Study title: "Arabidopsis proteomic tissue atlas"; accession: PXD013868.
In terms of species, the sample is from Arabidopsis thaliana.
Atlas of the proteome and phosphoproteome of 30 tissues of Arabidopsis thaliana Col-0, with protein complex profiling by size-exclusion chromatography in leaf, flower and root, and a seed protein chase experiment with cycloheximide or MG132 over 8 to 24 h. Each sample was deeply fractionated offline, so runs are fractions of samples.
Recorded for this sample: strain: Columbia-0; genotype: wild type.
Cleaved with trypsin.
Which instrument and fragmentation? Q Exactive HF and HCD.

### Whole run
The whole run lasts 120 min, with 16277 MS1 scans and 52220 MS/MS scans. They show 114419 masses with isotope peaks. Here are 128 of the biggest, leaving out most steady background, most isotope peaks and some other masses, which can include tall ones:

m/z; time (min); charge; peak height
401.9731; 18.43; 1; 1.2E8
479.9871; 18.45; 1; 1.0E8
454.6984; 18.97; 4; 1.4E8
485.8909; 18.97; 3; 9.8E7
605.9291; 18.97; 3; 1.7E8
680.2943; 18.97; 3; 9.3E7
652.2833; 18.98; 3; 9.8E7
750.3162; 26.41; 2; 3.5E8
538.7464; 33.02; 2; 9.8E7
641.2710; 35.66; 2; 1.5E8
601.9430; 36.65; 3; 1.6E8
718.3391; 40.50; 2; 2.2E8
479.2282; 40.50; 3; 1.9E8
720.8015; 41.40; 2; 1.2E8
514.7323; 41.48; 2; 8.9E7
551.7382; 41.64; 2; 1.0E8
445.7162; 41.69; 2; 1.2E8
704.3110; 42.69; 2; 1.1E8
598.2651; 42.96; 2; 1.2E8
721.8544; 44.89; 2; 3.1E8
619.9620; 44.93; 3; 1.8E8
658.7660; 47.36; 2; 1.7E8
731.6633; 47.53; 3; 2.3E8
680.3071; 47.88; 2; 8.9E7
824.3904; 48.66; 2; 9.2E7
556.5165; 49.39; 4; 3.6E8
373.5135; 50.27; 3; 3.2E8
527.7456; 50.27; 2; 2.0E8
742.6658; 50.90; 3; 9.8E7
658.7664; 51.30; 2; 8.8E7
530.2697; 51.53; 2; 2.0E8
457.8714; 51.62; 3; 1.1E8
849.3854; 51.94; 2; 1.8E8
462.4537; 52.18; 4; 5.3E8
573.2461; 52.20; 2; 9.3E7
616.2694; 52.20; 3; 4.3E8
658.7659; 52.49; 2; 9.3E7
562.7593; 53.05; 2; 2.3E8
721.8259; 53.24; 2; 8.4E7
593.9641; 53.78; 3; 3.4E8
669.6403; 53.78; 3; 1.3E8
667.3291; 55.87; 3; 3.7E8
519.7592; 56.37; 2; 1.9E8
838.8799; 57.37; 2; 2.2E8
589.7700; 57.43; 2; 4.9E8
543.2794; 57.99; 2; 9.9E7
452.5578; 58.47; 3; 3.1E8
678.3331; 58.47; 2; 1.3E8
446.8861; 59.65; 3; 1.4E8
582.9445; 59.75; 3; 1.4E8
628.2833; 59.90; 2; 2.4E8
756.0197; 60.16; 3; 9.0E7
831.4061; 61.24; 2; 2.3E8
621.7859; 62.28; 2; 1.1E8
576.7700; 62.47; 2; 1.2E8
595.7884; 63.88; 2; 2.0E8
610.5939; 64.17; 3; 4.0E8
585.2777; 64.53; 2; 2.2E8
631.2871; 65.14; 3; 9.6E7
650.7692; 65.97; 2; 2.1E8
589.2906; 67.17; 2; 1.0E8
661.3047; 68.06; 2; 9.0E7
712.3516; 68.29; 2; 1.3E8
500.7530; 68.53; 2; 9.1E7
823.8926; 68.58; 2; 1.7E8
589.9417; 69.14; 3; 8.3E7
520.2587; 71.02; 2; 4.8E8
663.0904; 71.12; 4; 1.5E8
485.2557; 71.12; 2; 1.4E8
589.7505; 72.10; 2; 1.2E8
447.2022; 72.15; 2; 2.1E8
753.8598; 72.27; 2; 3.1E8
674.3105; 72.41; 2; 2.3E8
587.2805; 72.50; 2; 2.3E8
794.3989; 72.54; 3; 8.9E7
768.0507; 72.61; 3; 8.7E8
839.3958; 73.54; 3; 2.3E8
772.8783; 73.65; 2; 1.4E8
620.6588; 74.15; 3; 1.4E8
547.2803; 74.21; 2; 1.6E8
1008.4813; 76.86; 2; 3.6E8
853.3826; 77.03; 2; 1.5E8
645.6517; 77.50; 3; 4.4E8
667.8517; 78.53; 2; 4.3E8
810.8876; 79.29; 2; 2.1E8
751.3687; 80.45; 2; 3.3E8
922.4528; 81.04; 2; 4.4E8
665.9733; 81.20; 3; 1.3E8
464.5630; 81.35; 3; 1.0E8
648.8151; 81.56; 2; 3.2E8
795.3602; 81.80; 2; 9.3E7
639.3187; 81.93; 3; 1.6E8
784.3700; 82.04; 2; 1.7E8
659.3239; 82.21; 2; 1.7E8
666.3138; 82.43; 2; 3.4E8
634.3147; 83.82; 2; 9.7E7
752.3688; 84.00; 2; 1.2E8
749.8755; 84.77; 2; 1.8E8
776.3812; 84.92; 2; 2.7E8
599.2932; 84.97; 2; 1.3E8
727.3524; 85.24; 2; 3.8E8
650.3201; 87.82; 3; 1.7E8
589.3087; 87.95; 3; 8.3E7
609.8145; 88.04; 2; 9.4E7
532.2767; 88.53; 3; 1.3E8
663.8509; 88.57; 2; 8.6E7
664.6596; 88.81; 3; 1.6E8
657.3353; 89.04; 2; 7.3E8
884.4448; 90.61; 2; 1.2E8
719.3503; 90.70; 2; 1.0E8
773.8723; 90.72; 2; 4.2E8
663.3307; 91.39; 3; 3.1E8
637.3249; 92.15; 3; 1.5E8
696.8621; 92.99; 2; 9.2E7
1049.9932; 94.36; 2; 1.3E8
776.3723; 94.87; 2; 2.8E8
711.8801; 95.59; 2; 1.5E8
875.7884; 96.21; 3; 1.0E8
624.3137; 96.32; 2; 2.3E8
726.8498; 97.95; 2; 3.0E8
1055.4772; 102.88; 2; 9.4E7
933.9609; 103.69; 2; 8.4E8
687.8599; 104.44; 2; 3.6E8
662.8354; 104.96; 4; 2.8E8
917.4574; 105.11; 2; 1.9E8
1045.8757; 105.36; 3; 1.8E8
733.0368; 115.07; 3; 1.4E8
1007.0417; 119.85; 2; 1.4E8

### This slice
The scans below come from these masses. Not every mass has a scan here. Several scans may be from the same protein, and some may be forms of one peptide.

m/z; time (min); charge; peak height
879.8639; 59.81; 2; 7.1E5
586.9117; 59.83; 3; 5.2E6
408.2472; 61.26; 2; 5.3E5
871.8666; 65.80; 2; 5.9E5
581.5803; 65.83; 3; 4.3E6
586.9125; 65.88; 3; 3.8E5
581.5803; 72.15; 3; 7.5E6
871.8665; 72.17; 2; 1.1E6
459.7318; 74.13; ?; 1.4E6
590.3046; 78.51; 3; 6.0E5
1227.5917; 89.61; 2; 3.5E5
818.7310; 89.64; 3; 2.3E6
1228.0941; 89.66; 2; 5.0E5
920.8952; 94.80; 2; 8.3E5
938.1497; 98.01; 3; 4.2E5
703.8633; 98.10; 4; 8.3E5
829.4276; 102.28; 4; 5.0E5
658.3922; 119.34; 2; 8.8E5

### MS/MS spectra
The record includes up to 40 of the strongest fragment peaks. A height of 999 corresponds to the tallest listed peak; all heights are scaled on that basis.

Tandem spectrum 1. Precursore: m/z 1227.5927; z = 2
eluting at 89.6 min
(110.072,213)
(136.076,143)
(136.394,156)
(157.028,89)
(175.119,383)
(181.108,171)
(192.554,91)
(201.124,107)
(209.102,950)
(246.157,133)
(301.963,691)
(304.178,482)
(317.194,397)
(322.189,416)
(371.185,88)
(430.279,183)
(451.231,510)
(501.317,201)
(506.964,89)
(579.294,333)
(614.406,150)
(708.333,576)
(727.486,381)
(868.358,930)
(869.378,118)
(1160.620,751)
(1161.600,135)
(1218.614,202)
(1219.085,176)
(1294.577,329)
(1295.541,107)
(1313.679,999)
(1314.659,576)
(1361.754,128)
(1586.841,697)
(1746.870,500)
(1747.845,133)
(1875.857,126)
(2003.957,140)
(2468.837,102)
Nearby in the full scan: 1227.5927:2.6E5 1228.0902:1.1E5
Candidate: HALEQEC[Carbamidomethyl]PETVSC[Carbamidomethyl]ADILALAAR
Confidence: 0.99
Alternatives: -
Peaks accounted for:
  209.10 b2
  868.36 b7
  1160.62 y11
  1586.84 y15
  708.33 b6
  451.23 b4
  1746.87 y16
  304.18 b3-H2O
  322.19 b3
  317.19 y3
  175.12 y1
  727.49 y7
  579.29 b5
  1294.58 b11
  110.07 imm H
  501.32 y5
  430.28 y4
  1219.09 precursor-NH3^2
  181.11 a2
  614.41 y6
  2003.96 y18
  246.16 y2
  201.12 internal-TV

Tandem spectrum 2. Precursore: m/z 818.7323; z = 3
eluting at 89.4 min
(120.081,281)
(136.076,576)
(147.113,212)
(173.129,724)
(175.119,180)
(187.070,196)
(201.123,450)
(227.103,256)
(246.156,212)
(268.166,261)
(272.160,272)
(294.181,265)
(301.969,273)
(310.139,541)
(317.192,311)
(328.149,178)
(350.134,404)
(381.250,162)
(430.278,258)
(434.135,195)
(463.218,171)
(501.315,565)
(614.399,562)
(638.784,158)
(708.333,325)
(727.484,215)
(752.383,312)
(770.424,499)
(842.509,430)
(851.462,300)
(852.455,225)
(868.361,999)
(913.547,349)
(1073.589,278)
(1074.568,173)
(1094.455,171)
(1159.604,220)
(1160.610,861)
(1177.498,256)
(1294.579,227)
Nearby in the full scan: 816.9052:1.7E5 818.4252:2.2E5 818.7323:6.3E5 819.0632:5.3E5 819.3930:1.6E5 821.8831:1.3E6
The same neutral mass as scan 1, at another charge and at about the same time. Shared peaks include scan 1's y1, y2, y3, y4, y5, y6, y7 and y11.
Candidate: HALEQEC[Carbamidomethyl]PETVSC[Carbamidomethyl]ADILALAAR
Confidence: 0.99
Alternatives: -
Peaks accounted for:
  868.36 b7
  1160.61 y11
  173.13 internal-TV-CO
  501.32 y5
  614.40 y6
  310.14 internal-PET-H2O
  201.12 internal-TV
  842.51 y8
  913.55 y9
  708.33 b6
  317.19 y3
  430.28 y4
  227.10 internal-PE
  1177.50 b10-H2O
  1294.58 b11
  727.48 y7
  246.16 y2
  187.07 internal-AD
  434.14 internal-SC[Carbamidomethyl]AD
  175.12 y1
  328.15 internal-PET
  1094.46 b9
  638.78 b11-H2O^2

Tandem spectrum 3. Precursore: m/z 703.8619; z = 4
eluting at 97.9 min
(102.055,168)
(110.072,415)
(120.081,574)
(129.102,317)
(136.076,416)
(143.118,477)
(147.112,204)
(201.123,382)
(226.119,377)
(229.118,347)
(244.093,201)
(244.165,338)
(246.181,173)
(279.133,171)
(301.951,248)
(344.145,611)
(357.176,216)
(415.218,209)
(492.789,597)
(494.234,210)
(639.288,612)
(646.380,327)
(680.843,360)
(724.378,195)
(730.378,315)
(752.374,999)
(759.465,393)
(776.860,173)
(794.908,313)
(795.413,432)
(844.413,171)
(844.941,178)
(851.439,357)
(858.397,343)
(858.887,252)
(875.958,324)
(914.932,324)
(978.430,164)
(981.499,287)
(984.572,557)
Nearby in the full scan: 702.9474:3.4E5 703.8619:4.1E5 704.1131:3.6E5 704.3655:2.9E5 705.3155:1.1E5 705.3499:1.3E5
Candidate: GRDFYIVGESYAGHYIPQLSEAIVK
Confidence: 0.90
Alternatives: -
Peaks accounted for:
  752.37 b6
  639.29 b5
  492.79 y9^2
  120.08 imm F
  984.57 y9
  136.08 imm Y
  110.07 imm H
  759.47 y7
  201.12 internal-LS
  226.12 internal-PQ
  851.44 b7
  858.40 b15^2
  646.38 y6
  914.93 b16^2
  129.10 y1-H2O
  981.50 y18^2
  147.11 y1
  724.38 a6
  844.94 y15^2
  246.18 y2
  776.86 b14^2
  102.06 imm E

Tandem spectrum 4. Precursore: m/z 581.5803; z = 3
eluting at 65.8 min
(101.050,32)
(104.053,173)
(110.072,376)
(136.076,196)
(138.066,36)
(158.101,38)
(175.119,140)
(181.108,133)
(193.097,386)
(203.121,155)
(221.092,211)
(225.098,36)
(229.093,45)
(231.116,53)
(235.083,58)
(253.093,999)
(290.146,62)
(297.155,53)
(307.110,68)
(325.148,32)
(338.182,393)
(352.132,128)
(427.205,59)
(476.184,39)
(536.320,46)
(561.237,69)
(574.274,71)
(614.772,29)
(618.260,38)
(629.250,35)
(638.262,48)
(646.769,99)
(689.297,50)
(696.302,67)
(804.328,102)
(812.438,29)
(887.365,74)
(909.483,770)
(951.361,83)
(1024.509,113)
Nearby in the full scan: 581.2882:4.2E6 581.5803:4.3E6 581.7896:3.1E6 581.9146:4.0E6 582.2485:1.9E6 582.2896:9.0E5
Candidate: GYMVGNGLM[Oxidation]DDFHDR
Confidence: 0.99
Alternatives: -
Peaks accounted for:
  253.09 internal-HD
  193.10 a2
  110.07 imm H
  221.09 b2
  136.08 imm Y
  104.05 imm M
  203.12 internal-MV-CO
  175.12 y1
  352.13 b3
  804.33 y6
  646.77 y11^2
  951.36 y7
  887.37 y7-CH4SO
  574.27 y4
  561.24 y9^2
  696.30 y12^2
  290.15 y2
  427.21 y3
  231.12 internal-MV
  689.30 y5
  638.26 y11-NH3^2
  229.09 internal-GNG
  476.18 y7^2
  618.26 y10^2
  225.10 internal-HD-CO
  614.77 y11-CH4SO^2

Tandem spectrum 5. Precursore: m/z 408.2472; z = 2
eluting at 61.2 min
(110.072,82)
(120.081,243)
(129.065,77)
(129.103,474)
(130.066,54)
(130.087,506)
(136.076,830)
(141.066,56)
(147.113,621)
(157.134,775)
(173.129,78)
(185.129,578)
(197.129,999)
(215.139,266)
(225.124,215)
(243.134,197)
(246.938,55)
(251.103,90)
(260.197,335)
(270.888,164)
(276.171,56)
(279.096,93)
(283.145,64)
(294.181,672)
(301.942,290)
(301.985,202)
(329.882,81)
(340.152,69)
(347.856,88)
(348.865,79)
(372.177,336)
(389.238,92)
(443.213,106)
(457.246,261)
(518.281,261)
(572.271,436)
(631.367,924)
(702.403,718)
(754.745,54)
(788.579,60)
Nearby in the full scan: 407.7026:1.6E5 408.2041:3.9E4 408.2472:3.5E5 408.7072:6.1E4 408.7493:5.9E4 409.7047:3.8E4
Candidate: LALEEIK
Confidence: 0.95
Alternatives: -
Peaks accounted for:
  631.37 y5
  157.13 a2
  702.40 y6
  147.11 y1
  185.13 b2
  130.09 y1-NH3
  129.10 y1-H2O
  372.18 internal-LEE
  260.20 y2
  215.14 internal-LE-CO
  518.28 y4
  225.12 internal-LE-H2O
  243.13 internal-LE
  443.21 internal-ALEE
  389.24 y3

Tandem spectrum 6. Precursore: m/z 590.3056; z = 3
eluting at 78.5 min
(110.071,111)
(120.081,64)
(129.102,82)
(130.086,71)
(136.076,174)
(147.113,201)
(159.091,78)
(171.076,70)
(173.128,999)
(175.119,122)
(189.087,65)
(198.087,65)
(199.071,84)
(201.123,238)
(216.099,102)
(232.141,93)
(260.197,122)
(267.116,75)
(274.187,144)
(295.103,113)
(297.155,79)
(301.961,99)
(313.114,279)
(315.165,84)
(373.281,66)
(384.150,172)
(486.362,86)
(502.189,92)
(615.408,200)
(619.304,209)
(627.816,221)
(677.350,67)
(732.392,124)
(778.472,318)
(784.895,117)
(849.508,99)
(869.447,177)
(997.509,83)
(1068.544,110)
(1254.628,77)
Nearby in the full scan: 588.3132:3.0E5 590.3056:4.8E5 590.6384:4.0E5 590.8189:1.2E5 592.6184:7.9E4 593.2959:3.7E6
Candidate: SLNTVWAQHLSEEVR
Confidence: 0.99
Alternatives: -
Peaks accounted for:
  173.13 a2
  201.12 b2
  627.82 y10^2
  619.30 y5
  869.45 y7
  274.19 y2
  732.39 y6
  175.12 y1
  784.90 y13^2
  110.07 imm H
  1068.54 y9
  216.10 internal-NT
  315.17 b3
  997.51 y8
  297.16 b3-H2O
  159.09 imm W
  1254.63 y10
  677.35 y11^2
  198.09 internal-NT-H2O
Probable co-eluting peptide: ESNAYELLIK, 2+, precursor 590.32. Ions: y1 147.11, y2 260.20, y3 373.28, y4 486.36, y5 615.41, y6 778.47, y7 849.51

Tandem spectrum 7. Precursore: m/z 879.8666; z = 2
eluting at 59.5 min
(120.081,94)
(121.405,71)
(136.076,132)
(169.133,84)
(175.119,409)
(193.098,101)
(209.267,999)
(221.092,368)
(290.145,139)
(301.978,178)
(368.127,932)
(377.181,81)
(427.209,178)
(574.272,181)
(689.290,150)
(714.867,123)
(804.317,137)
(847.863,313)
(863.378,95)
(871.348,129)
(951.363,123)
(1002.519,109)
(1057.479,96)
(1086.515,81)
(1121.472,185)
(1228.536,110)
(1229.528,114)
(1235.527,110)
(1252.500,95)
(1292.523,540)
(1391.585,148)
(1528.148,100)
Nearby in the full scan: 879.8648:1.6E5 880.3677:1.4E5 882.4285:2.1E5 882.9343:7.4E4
Relative to scan 4, this peptide measures about 16.00 Da heavier. Recurring here: that scan's b2, y1, y2, y3, y4, y5, y6 and y7. Moved by the same mass: scan 4's b3 to 368.13.
Candidate: GYM[Oxidation]VGNGLM[Oxidation]DDFHDR
Confidence: 0.99
Alternatives: -
Peaks accounted for:
  368.13 b3
  1292.52 y11
  175.12 y1
  221.09 b2
  847.86 precursor-CH4SO^2
  1121.47 y9
  574.27 y4
  427.21 y3
  689.29 y5
  1391.59 y12
  290.15 y2
  804.32 y6
  136.08 imm Y
  871.35 precursor-NH3^2
  951.36 y7
  1235.53 y10
  1228.54 y11-CH4SO
  193.10 a2
  120.08 imm F

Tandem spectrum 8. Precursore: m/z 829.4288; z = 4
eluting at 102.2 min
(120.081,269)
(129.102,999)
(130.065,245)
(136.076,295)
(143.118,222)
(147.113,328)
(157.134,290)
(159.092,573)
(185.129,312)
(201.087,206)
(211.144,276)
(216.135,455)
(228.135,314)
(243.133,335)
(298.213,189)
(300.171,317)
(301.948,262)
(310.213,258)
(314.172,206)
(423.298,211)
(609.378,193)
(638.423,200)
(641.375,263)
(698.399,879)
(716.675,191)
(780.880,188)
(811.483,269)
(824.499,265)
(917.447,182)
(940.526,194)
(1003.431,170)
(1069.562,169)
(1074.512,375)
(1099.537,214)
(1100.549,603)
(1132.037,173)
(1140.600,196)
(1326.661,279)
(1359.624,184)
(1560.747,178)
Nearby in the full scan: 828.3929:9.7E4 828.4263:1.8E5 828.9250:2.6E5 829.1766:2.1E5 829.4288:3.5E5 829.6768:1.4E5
Candidate: SKPLVLWLNGGPGC[Carbamidomethyl]SSVAYGEAEEIGPFHIK selected as M+2
Confidence: 0.75
Alternatives: SKPLVLWLN[Deamidated]GGPGC[Carbamidomethyl]SSVAYGEAEEIGPFHIK selected as M+1 [0.15]
The 1 Da shift has two readings: isotope or deamidation.
Peaks accounted for (first sequence):
  129.10 y1-H2O
  698.40 y6
  159.09 imm W
  216.14 b2
  1074.51 y20^2
  243.13 internal-EI
  147.11 y1
  300.17 internal-LW
  228.14 internal-LN
  136.08 imm Y
  1326.66 y12
  211.14 internal-PL
  811.48 y7
  120.08 imm F
  824.50 b7
  641.38 y5
  310.21 internal-PLV
  423.30 internal-PLVL
  201.09 internal-EA
  638.42 b6
  1140.60 y10
  940.53 y8
  609.38 internal-PLVLW
  716.68 y20^3
  780.88 y14^2
  917.45 y17^2
  1560.75 y14
  1069.56 y9

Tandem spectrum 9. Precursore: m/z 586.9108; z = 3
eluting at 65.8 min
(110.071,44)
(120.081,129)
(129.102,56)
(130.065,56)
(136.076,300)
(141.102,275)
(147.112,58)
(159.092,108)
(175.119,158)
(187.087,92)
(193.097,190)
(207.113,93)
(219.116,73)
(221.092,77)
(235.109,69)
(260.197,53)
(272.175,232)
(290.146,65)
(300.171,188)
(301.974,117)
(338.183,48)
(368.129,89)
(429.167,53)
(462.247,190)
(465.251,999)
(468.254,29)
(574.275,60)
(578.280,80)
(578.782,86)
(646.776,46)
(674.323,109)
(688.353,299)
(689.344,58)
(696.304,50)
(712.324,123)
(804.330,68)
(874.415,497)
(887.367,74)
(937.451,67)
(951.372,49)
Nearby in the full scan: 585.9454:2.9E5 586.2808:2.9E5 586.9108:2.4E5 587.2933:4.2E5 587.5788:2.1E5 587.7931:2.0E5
The same neutral mass as scan 7, in a different charge state, but 6 min later. Recurring here: that scan's b2, b3, y1, y2, y4, y6 and y7.
Candidate: GYM[Oxidation]VGNGLM[Oxidation]DDFHDR
Confidence: 0.99
Alternatives: -
Peaks accounted for:
  136.08 imm Y
  193.10 a2
  175.12 y1
  120.08 imm F
  368.13 b3
  221.09 b2
  887.37 y7-CH4SO
  804.33 y6
  290.15 y2
  574.28 y4
  696.30 y12^2
  951.37 y7
  646.78 y11^2
  110.07 imm H

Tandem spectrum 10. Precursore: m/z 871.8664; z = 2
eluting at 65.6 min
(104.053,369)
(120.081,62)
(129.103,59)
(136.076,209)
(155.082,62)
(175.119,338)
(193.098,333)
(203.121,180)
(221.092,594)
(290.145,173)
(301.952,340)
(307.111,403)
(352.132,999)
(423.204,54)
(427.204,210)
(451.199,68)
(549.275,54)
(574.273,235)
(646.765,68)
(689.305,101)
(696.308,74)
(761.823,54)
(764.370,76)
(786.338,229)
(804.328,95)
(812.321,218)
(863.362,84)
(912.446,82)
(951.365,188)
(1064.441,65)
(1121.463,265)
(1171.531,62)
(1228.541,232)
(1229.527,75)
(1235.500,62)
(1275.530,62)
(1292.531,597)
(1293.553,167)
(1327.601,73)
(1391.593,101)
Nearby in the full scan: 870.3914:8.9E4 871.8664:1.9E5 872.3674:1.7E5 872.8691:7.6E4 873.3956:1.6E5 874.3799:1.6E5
The same neutral mass as scan 4, in a different charge state and at about the same time. Shared peaks include scan 4's y2, y3, y4, y5, y6, y7, y11^2 and y12^2.
Candidate: GYMVGNGLM[Oxidation]DDFHDR
Confidence: 0.99
Alternatives: -
Peaks accounted for:
  352.13 b3
  1292.53 y11
  221.09 b2
  104.05 imm M
  175.12 y1
  193.10 a2
  1121.46 y9
  574.27 y4
  427.20 y3
  136.08 imm Y
  951.37 y7
  290.15 y2
  689.31 y5
  1391.59 y12
  804.33 y6
  863.36 precursor-NH3^2
  696.31 y12^2
  1327.60 y12-CH4SO
  646.77 y11^2
  451.20 b4
  1064.44 y8
  120.08 imm F
  1275.53 y11-NH3
  1235.50 y10
  761.82 y13^2
  423.20 a4

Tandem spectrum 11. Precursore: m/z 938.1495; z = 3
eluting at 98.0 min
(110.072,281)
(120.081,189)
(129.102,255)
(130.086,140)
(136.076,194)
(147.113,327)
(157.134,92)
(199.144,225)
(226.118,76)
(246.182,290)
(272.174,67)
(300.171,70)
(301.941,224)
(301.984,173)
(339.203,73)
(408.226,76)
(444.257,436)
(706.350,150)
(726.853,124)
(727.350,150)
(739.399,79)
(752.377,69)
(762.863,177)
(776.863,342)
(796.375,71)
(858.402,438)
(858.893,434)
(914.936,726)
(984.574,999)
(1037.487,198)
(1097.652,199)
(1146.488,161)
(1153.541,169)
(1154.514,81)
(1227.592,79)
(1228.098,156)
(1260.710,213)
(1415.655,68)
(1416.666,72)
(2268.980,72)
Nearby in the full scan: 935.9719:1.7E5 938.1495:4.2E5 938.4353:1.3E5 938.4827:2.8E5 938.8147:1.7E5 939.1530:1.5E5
The same neutral mass as scan 3, at another charge and at about the same time. Recurring here: scan 3's b6, b14^2, b15^2, b16^2, y1, y2 and y9.
Candidate: GRDFYIVGESYAGHYIPQLSEAIVK
Confidence: 0.90
Alternatives: -
Peaks accounted for:
  984.57 y9
  914.94 b16^2
  858.40 b15^2
  444.26 y8^2
  776.86 b14^2
  147.11 y1
  246.18 y2
  110.07 imm H
  129.10 y1-H2O
  1260.71 y11
  1097.65 y10
  1037.49 b9
  136.08 imm Y
  120.08 imm F
  1228.10 b22^2 M+1
  130.09 y1-NH3
  1227.59 b22^2
  226.12 internal-PQ
  339.20 internal-IPQ
  1416.67 b13 M+1
  752.38 b6
  1415.66 b13

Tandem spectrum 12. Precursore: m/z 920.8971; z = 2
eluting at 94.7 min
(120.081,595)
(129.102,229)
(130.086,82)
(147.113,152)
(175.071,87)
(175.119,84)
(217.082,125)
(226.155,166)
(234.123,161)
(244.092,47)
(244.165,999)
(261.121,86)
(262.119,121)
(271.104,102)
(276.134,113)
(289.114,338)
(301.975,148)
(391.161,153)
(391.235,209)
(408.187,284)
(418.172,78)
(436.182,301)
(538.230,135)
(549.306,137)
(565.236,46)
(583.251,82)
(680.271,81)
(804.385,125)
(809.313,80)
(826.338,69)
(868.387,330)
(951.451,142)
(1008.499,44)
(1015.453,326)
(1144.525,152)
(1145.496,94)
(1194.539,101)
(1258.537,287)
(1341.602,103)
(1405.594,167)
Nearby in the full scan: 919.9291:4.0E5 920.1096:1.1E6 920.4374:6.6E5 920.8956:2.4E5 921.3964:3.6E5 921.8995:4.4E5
Candidate: SSNFFNEFGM[Oxidation]DSAFPK
Confidence: 0.99
Alternatives: -
Peaks accounted for:
  244.17 y2
  120.08 imm F
  289.11 b3
  868.39 y8
  1015.45 y9
  436.18 b4
  1258.54 y11
  408.19 a4
  129.10 y1-H2O
  391.24 y3
  226.16 y2-H2O
  234.12 internal-NF-CO
  391.16 internal-FNE
  147.11 y1
  951.45 y9-CH4SO
  549.31 y5
  538.23 internal-FFNE
  804.39 y8-CH4SO
  262.12 internal-NF
  1341.60 y12-CH4SO
  271.10 b3-H2O
  1194.54 y11-CH4SO
  175.07 b2
  261.12 a3
  583.25 b5
  130.09 y1-NH3
  680.27 b6-NH3
  809.31 b7-NH3
  418.17 b4-H2O
  826.34 b7
  244.09 internal-NE
  565.24 b5-H2O

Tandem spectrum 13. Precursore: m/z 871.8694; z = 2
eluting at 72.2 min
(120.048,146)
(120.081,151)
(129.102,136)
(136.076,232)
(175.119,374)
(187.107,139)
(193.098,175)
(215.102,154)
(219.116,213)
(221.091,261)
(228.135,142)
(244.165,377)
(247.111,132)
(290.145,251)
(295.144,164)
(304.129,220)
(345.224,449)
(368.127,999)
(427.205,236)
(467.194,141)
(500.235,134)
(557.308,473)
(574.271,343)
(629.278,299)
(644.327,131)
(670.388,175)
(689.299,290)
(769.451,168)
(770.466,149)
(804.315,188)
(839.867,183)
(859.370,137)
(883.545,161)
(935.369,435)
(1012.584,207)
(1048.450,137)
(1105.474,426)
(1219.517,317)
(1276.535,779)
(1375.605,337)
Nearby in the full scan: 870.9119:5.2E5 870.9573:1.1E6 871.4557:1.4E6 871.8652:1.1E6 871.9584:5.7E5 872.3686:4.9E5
Same neutral mass as scan 4, in a different charge state, but 6 min later. A modification may sit on another residue here, which would move the fragments between the two sites. The peaks in common include that scan's b2, y1, y2, y3, y4 and y5.
Candidate: GYM[Oxidation]VGNGLMDDFHDR
Confidence: 0.99
Alternatives: -
Peaks accounted for:
  368.13 b3
  1276.54 y11
  935.37 y7
  1105.47 y9
  175.12 y1
  574.27 y4
  1375.61 y12
  1219.52 y10
  689.30 y5
  221.09 b2
  290.15 y2
  427.21 y3
  136.08 imm Y
  304.13 b3-CH4SO
  219.12 internal-M[Oxidation]V-CO
  839.87 precursor-CH4SO^2
  193.10 a2
  120.08 imm F
  467.19 b4
  1048.45 y8
  247.11 internal-M[Oxidation]V

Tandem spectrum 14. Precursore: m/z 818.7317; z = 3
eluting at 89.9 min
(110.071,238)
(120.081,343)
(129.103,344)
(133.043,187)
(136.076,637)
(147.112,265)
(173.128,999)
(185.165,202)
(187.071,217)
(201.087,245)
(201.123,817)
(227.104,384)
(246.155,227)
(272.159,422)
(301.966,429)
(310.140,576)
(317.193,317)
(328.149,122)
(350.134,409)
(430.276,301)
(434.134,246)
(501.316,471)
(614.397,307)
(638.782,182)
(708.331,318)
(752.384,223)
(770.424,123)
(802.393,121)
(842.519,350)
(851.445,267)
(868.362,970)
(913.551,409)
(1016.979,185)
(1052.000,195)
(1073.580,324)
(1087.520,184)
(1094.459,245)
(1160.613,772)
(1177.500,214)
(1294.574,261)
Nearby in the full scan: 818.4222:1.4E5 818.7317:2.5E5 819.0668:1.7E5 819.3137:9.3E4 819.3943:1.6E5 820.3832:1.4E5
The same precursor as scan 2. Recurring here: scan 2's y2, y3, y4, y5, y6, y8, y9 and y11.
Candidate: HALEQEC[Carbamidomethyl]PETVSC[Carbamidomethyl]ADILALAAR
Confidence: 0.99
Alternatives: -
Peaks accounted for:
  173.13 internal-TV-CO
  868.36 b7
  201.12 internal-TV
  1160.61 y11
  310.14 internal-PET-H2O
  501.32 y5
  913.55 y9
  227.10 internal-PE
  842.52 y8
  1073.58 y10
  708.33 b6
  317.19 y3
  614.40 y6
  430.28 y4
  1294.57 b11
  434.13 internal-SC[Carbamidomethyl]AD
  1094.46 b9
  110.07 imm H
  246.16 y2
  187.07 internal-AD
  1177.50 b10-H2O
  133.04 imm C(cam)
  638.78 b11-H2O^2
  328.15 internal-PET

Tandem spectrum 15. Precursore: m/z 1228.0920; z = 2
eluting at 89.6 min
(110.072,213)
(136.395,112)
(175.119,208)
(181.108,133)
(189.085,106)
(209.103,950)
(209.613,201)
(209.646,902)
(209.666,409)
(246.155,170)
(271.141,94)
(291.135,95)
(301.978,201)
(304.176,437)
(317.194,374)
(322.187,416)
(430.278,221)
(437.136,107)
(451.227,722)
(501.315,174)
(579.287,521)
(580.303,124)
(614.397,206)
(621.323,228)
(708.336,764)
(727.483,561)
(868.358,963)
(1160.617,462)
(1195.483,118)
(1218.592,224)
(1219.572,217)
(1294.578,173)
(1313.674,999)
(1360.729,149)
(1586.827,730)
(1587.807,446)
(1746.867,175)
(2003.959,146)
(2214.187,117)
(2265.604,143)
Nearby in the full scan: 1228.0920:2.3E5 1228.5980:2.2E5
Candidate: HALEQEC[Carbamidomethyl]PETVSC[Carbamidomethyl]ADILALAAR selected as M+1
Confidence: 0.99
Alternatives: -
Peaks accounted for:
  868.36 b7
  209.10 b2
  708.34 b6
  1586.83 y15
  451.23 b4
  727.48 y7
  579.29 b5
  1160.62 y11
  304.18 b3-H2O
  322.19 b3
  317.19 y3
  1218.59 precursor-H2O^2
  430.28 y4
  110.07 imm H
  175.12 y1
  614.40 y6
  1746.87 y16
  501.32 y5
  1294.58 b11
  246.16 y2
  1360.73 y13
  2003.96 y18
  181.11 a2

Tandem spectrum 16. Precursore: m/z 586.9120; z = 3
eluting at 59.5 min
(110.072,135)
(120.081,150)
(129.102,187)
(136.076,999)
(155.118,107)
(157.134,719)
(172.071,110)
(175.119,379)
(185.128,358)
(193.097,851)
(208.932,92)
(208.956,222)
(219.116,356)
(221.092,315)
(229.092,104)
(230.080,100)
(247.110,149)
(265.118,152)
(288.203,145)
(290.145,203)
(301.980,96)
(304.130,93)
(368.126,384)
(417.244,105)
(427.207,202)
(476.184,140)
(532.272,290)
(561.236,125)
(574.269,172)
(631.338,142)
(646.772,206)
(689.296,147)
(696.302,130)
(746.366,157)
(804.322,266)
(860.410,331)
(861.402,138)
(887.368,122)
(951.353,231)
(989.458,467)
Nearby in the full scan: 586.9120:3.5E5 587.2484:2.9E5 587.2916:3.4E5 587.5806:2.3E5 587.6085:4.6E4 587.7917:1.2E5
Same precursor as scan 9, but 6 min earlier. Shared peaks include that scan's b3, y1, y2, y4, y6, y7, y11^2 and y12^2.
Candidate: GYM[Oxidation]VGNGLM[Oxidation]DDFHDR
Confidence: 0.99
Alternatives: -
Peaks accounted for:
  136.08 imm Y
  193.10 a2
  368.13 b3
  175.12 y1
  219.12 internal-M[Oxidation]V-CO
  221.09 b2
  804.32 y6
  951.35 y7
  646.77 y11^2
  290.15 y2
  427.21 y3
  574.27 y4
  120.08 imm F
  247.11 internal-M[Oxidation]V
  689.30 y5
  476.18 y7^2
  110.07 imm H
  696.30 y12^2
  561.24 y9^2
  887.37 y7-CH4SO
  172.07 internal-GN
  229.09 internal-GNG
  304.13 b3-CH4SO

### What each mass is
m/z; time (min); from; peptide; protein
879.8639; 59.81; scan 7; GYM[Oxidation]VGNGLM[Oxidation]DDFHDR; SCPL29
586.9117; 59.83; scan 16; GYM[Oxidation]VGNGLM[Oxidation]DDFHDR; SCPL29
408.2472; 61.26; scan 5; LALEEIK; ARP1
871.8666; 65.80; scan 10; GYMVGNGLM[Oxidation]DDFHDR; SCPL29
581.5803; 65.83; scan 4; GYMVGNGLM[Oxidation]DDFHDR; SCPL29
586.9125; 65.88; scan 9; GYM[Oxidation]VGNGLM[Oxidation]DDFHDR; SCPL29
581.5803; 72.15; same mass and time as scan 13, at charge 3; GYM[Oxidation]VGNGLMDDFHDR; SCPL29
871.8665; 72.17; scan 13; GYM[Oxidation]VGNGLMDDFHDR; SCPL29
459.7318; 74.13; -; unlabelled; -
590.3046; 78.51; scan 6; SLNTVWAQHLSEEVR; ARP1
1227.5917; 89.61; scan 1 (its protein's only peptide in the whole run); HALEQEC[Carbamidomethyl]PETVSC[Carbamidomethyl]ADILALAAR; PER72 (rests on one peptide)
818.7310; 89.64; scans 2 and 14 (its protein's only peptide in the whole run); HALEQEC[Carbamidomethyl]PETVSC[Carbamidomethyl]ADILALAAR; PER72 (rests on one peptide)
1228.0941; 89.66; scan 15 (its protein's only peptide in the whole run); HALEQEC[Carbamidomethyl]PETVSC[Carbamidomethyl]ADILALAAR selected as M+1; PER72 (rests on one peptide)
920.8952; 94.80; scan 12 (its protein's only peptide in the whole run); SSNFFNEFGM[Oxidation]DSAFPK; AGD9 (rests on one peptide)
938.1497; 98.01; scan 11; GRDFYIVGESYAGHYIPQLSEAIVK; SCPL29
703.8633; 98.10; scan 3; GRDFYIVGESYAGHYIPQLSEAIVK; SCPL29
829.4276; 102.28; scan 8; SKPLVLWLNGGPGC[Carbamidomethyl]SSVAYGEAEEIGPFHIK selected as M+2 (uncertain); SCPL29
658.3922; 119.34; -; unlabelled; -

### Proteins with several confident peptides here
- Scans 3, 4, 7, 8, 9, 10, 11, 13 and 16: 3 peptides of Serine carboxypeptidase-like 29 (SCPL29, Q949Q7). These scans cover residues 80-110, 177-201 and 215-229 of its 479 residues.
- Scans 5 and 6: 2 peptides of Large ribosomal subunit protein uL3z (ARP1, P17094). These scans cover residues 101-115 and 353-359 of its 389 residues.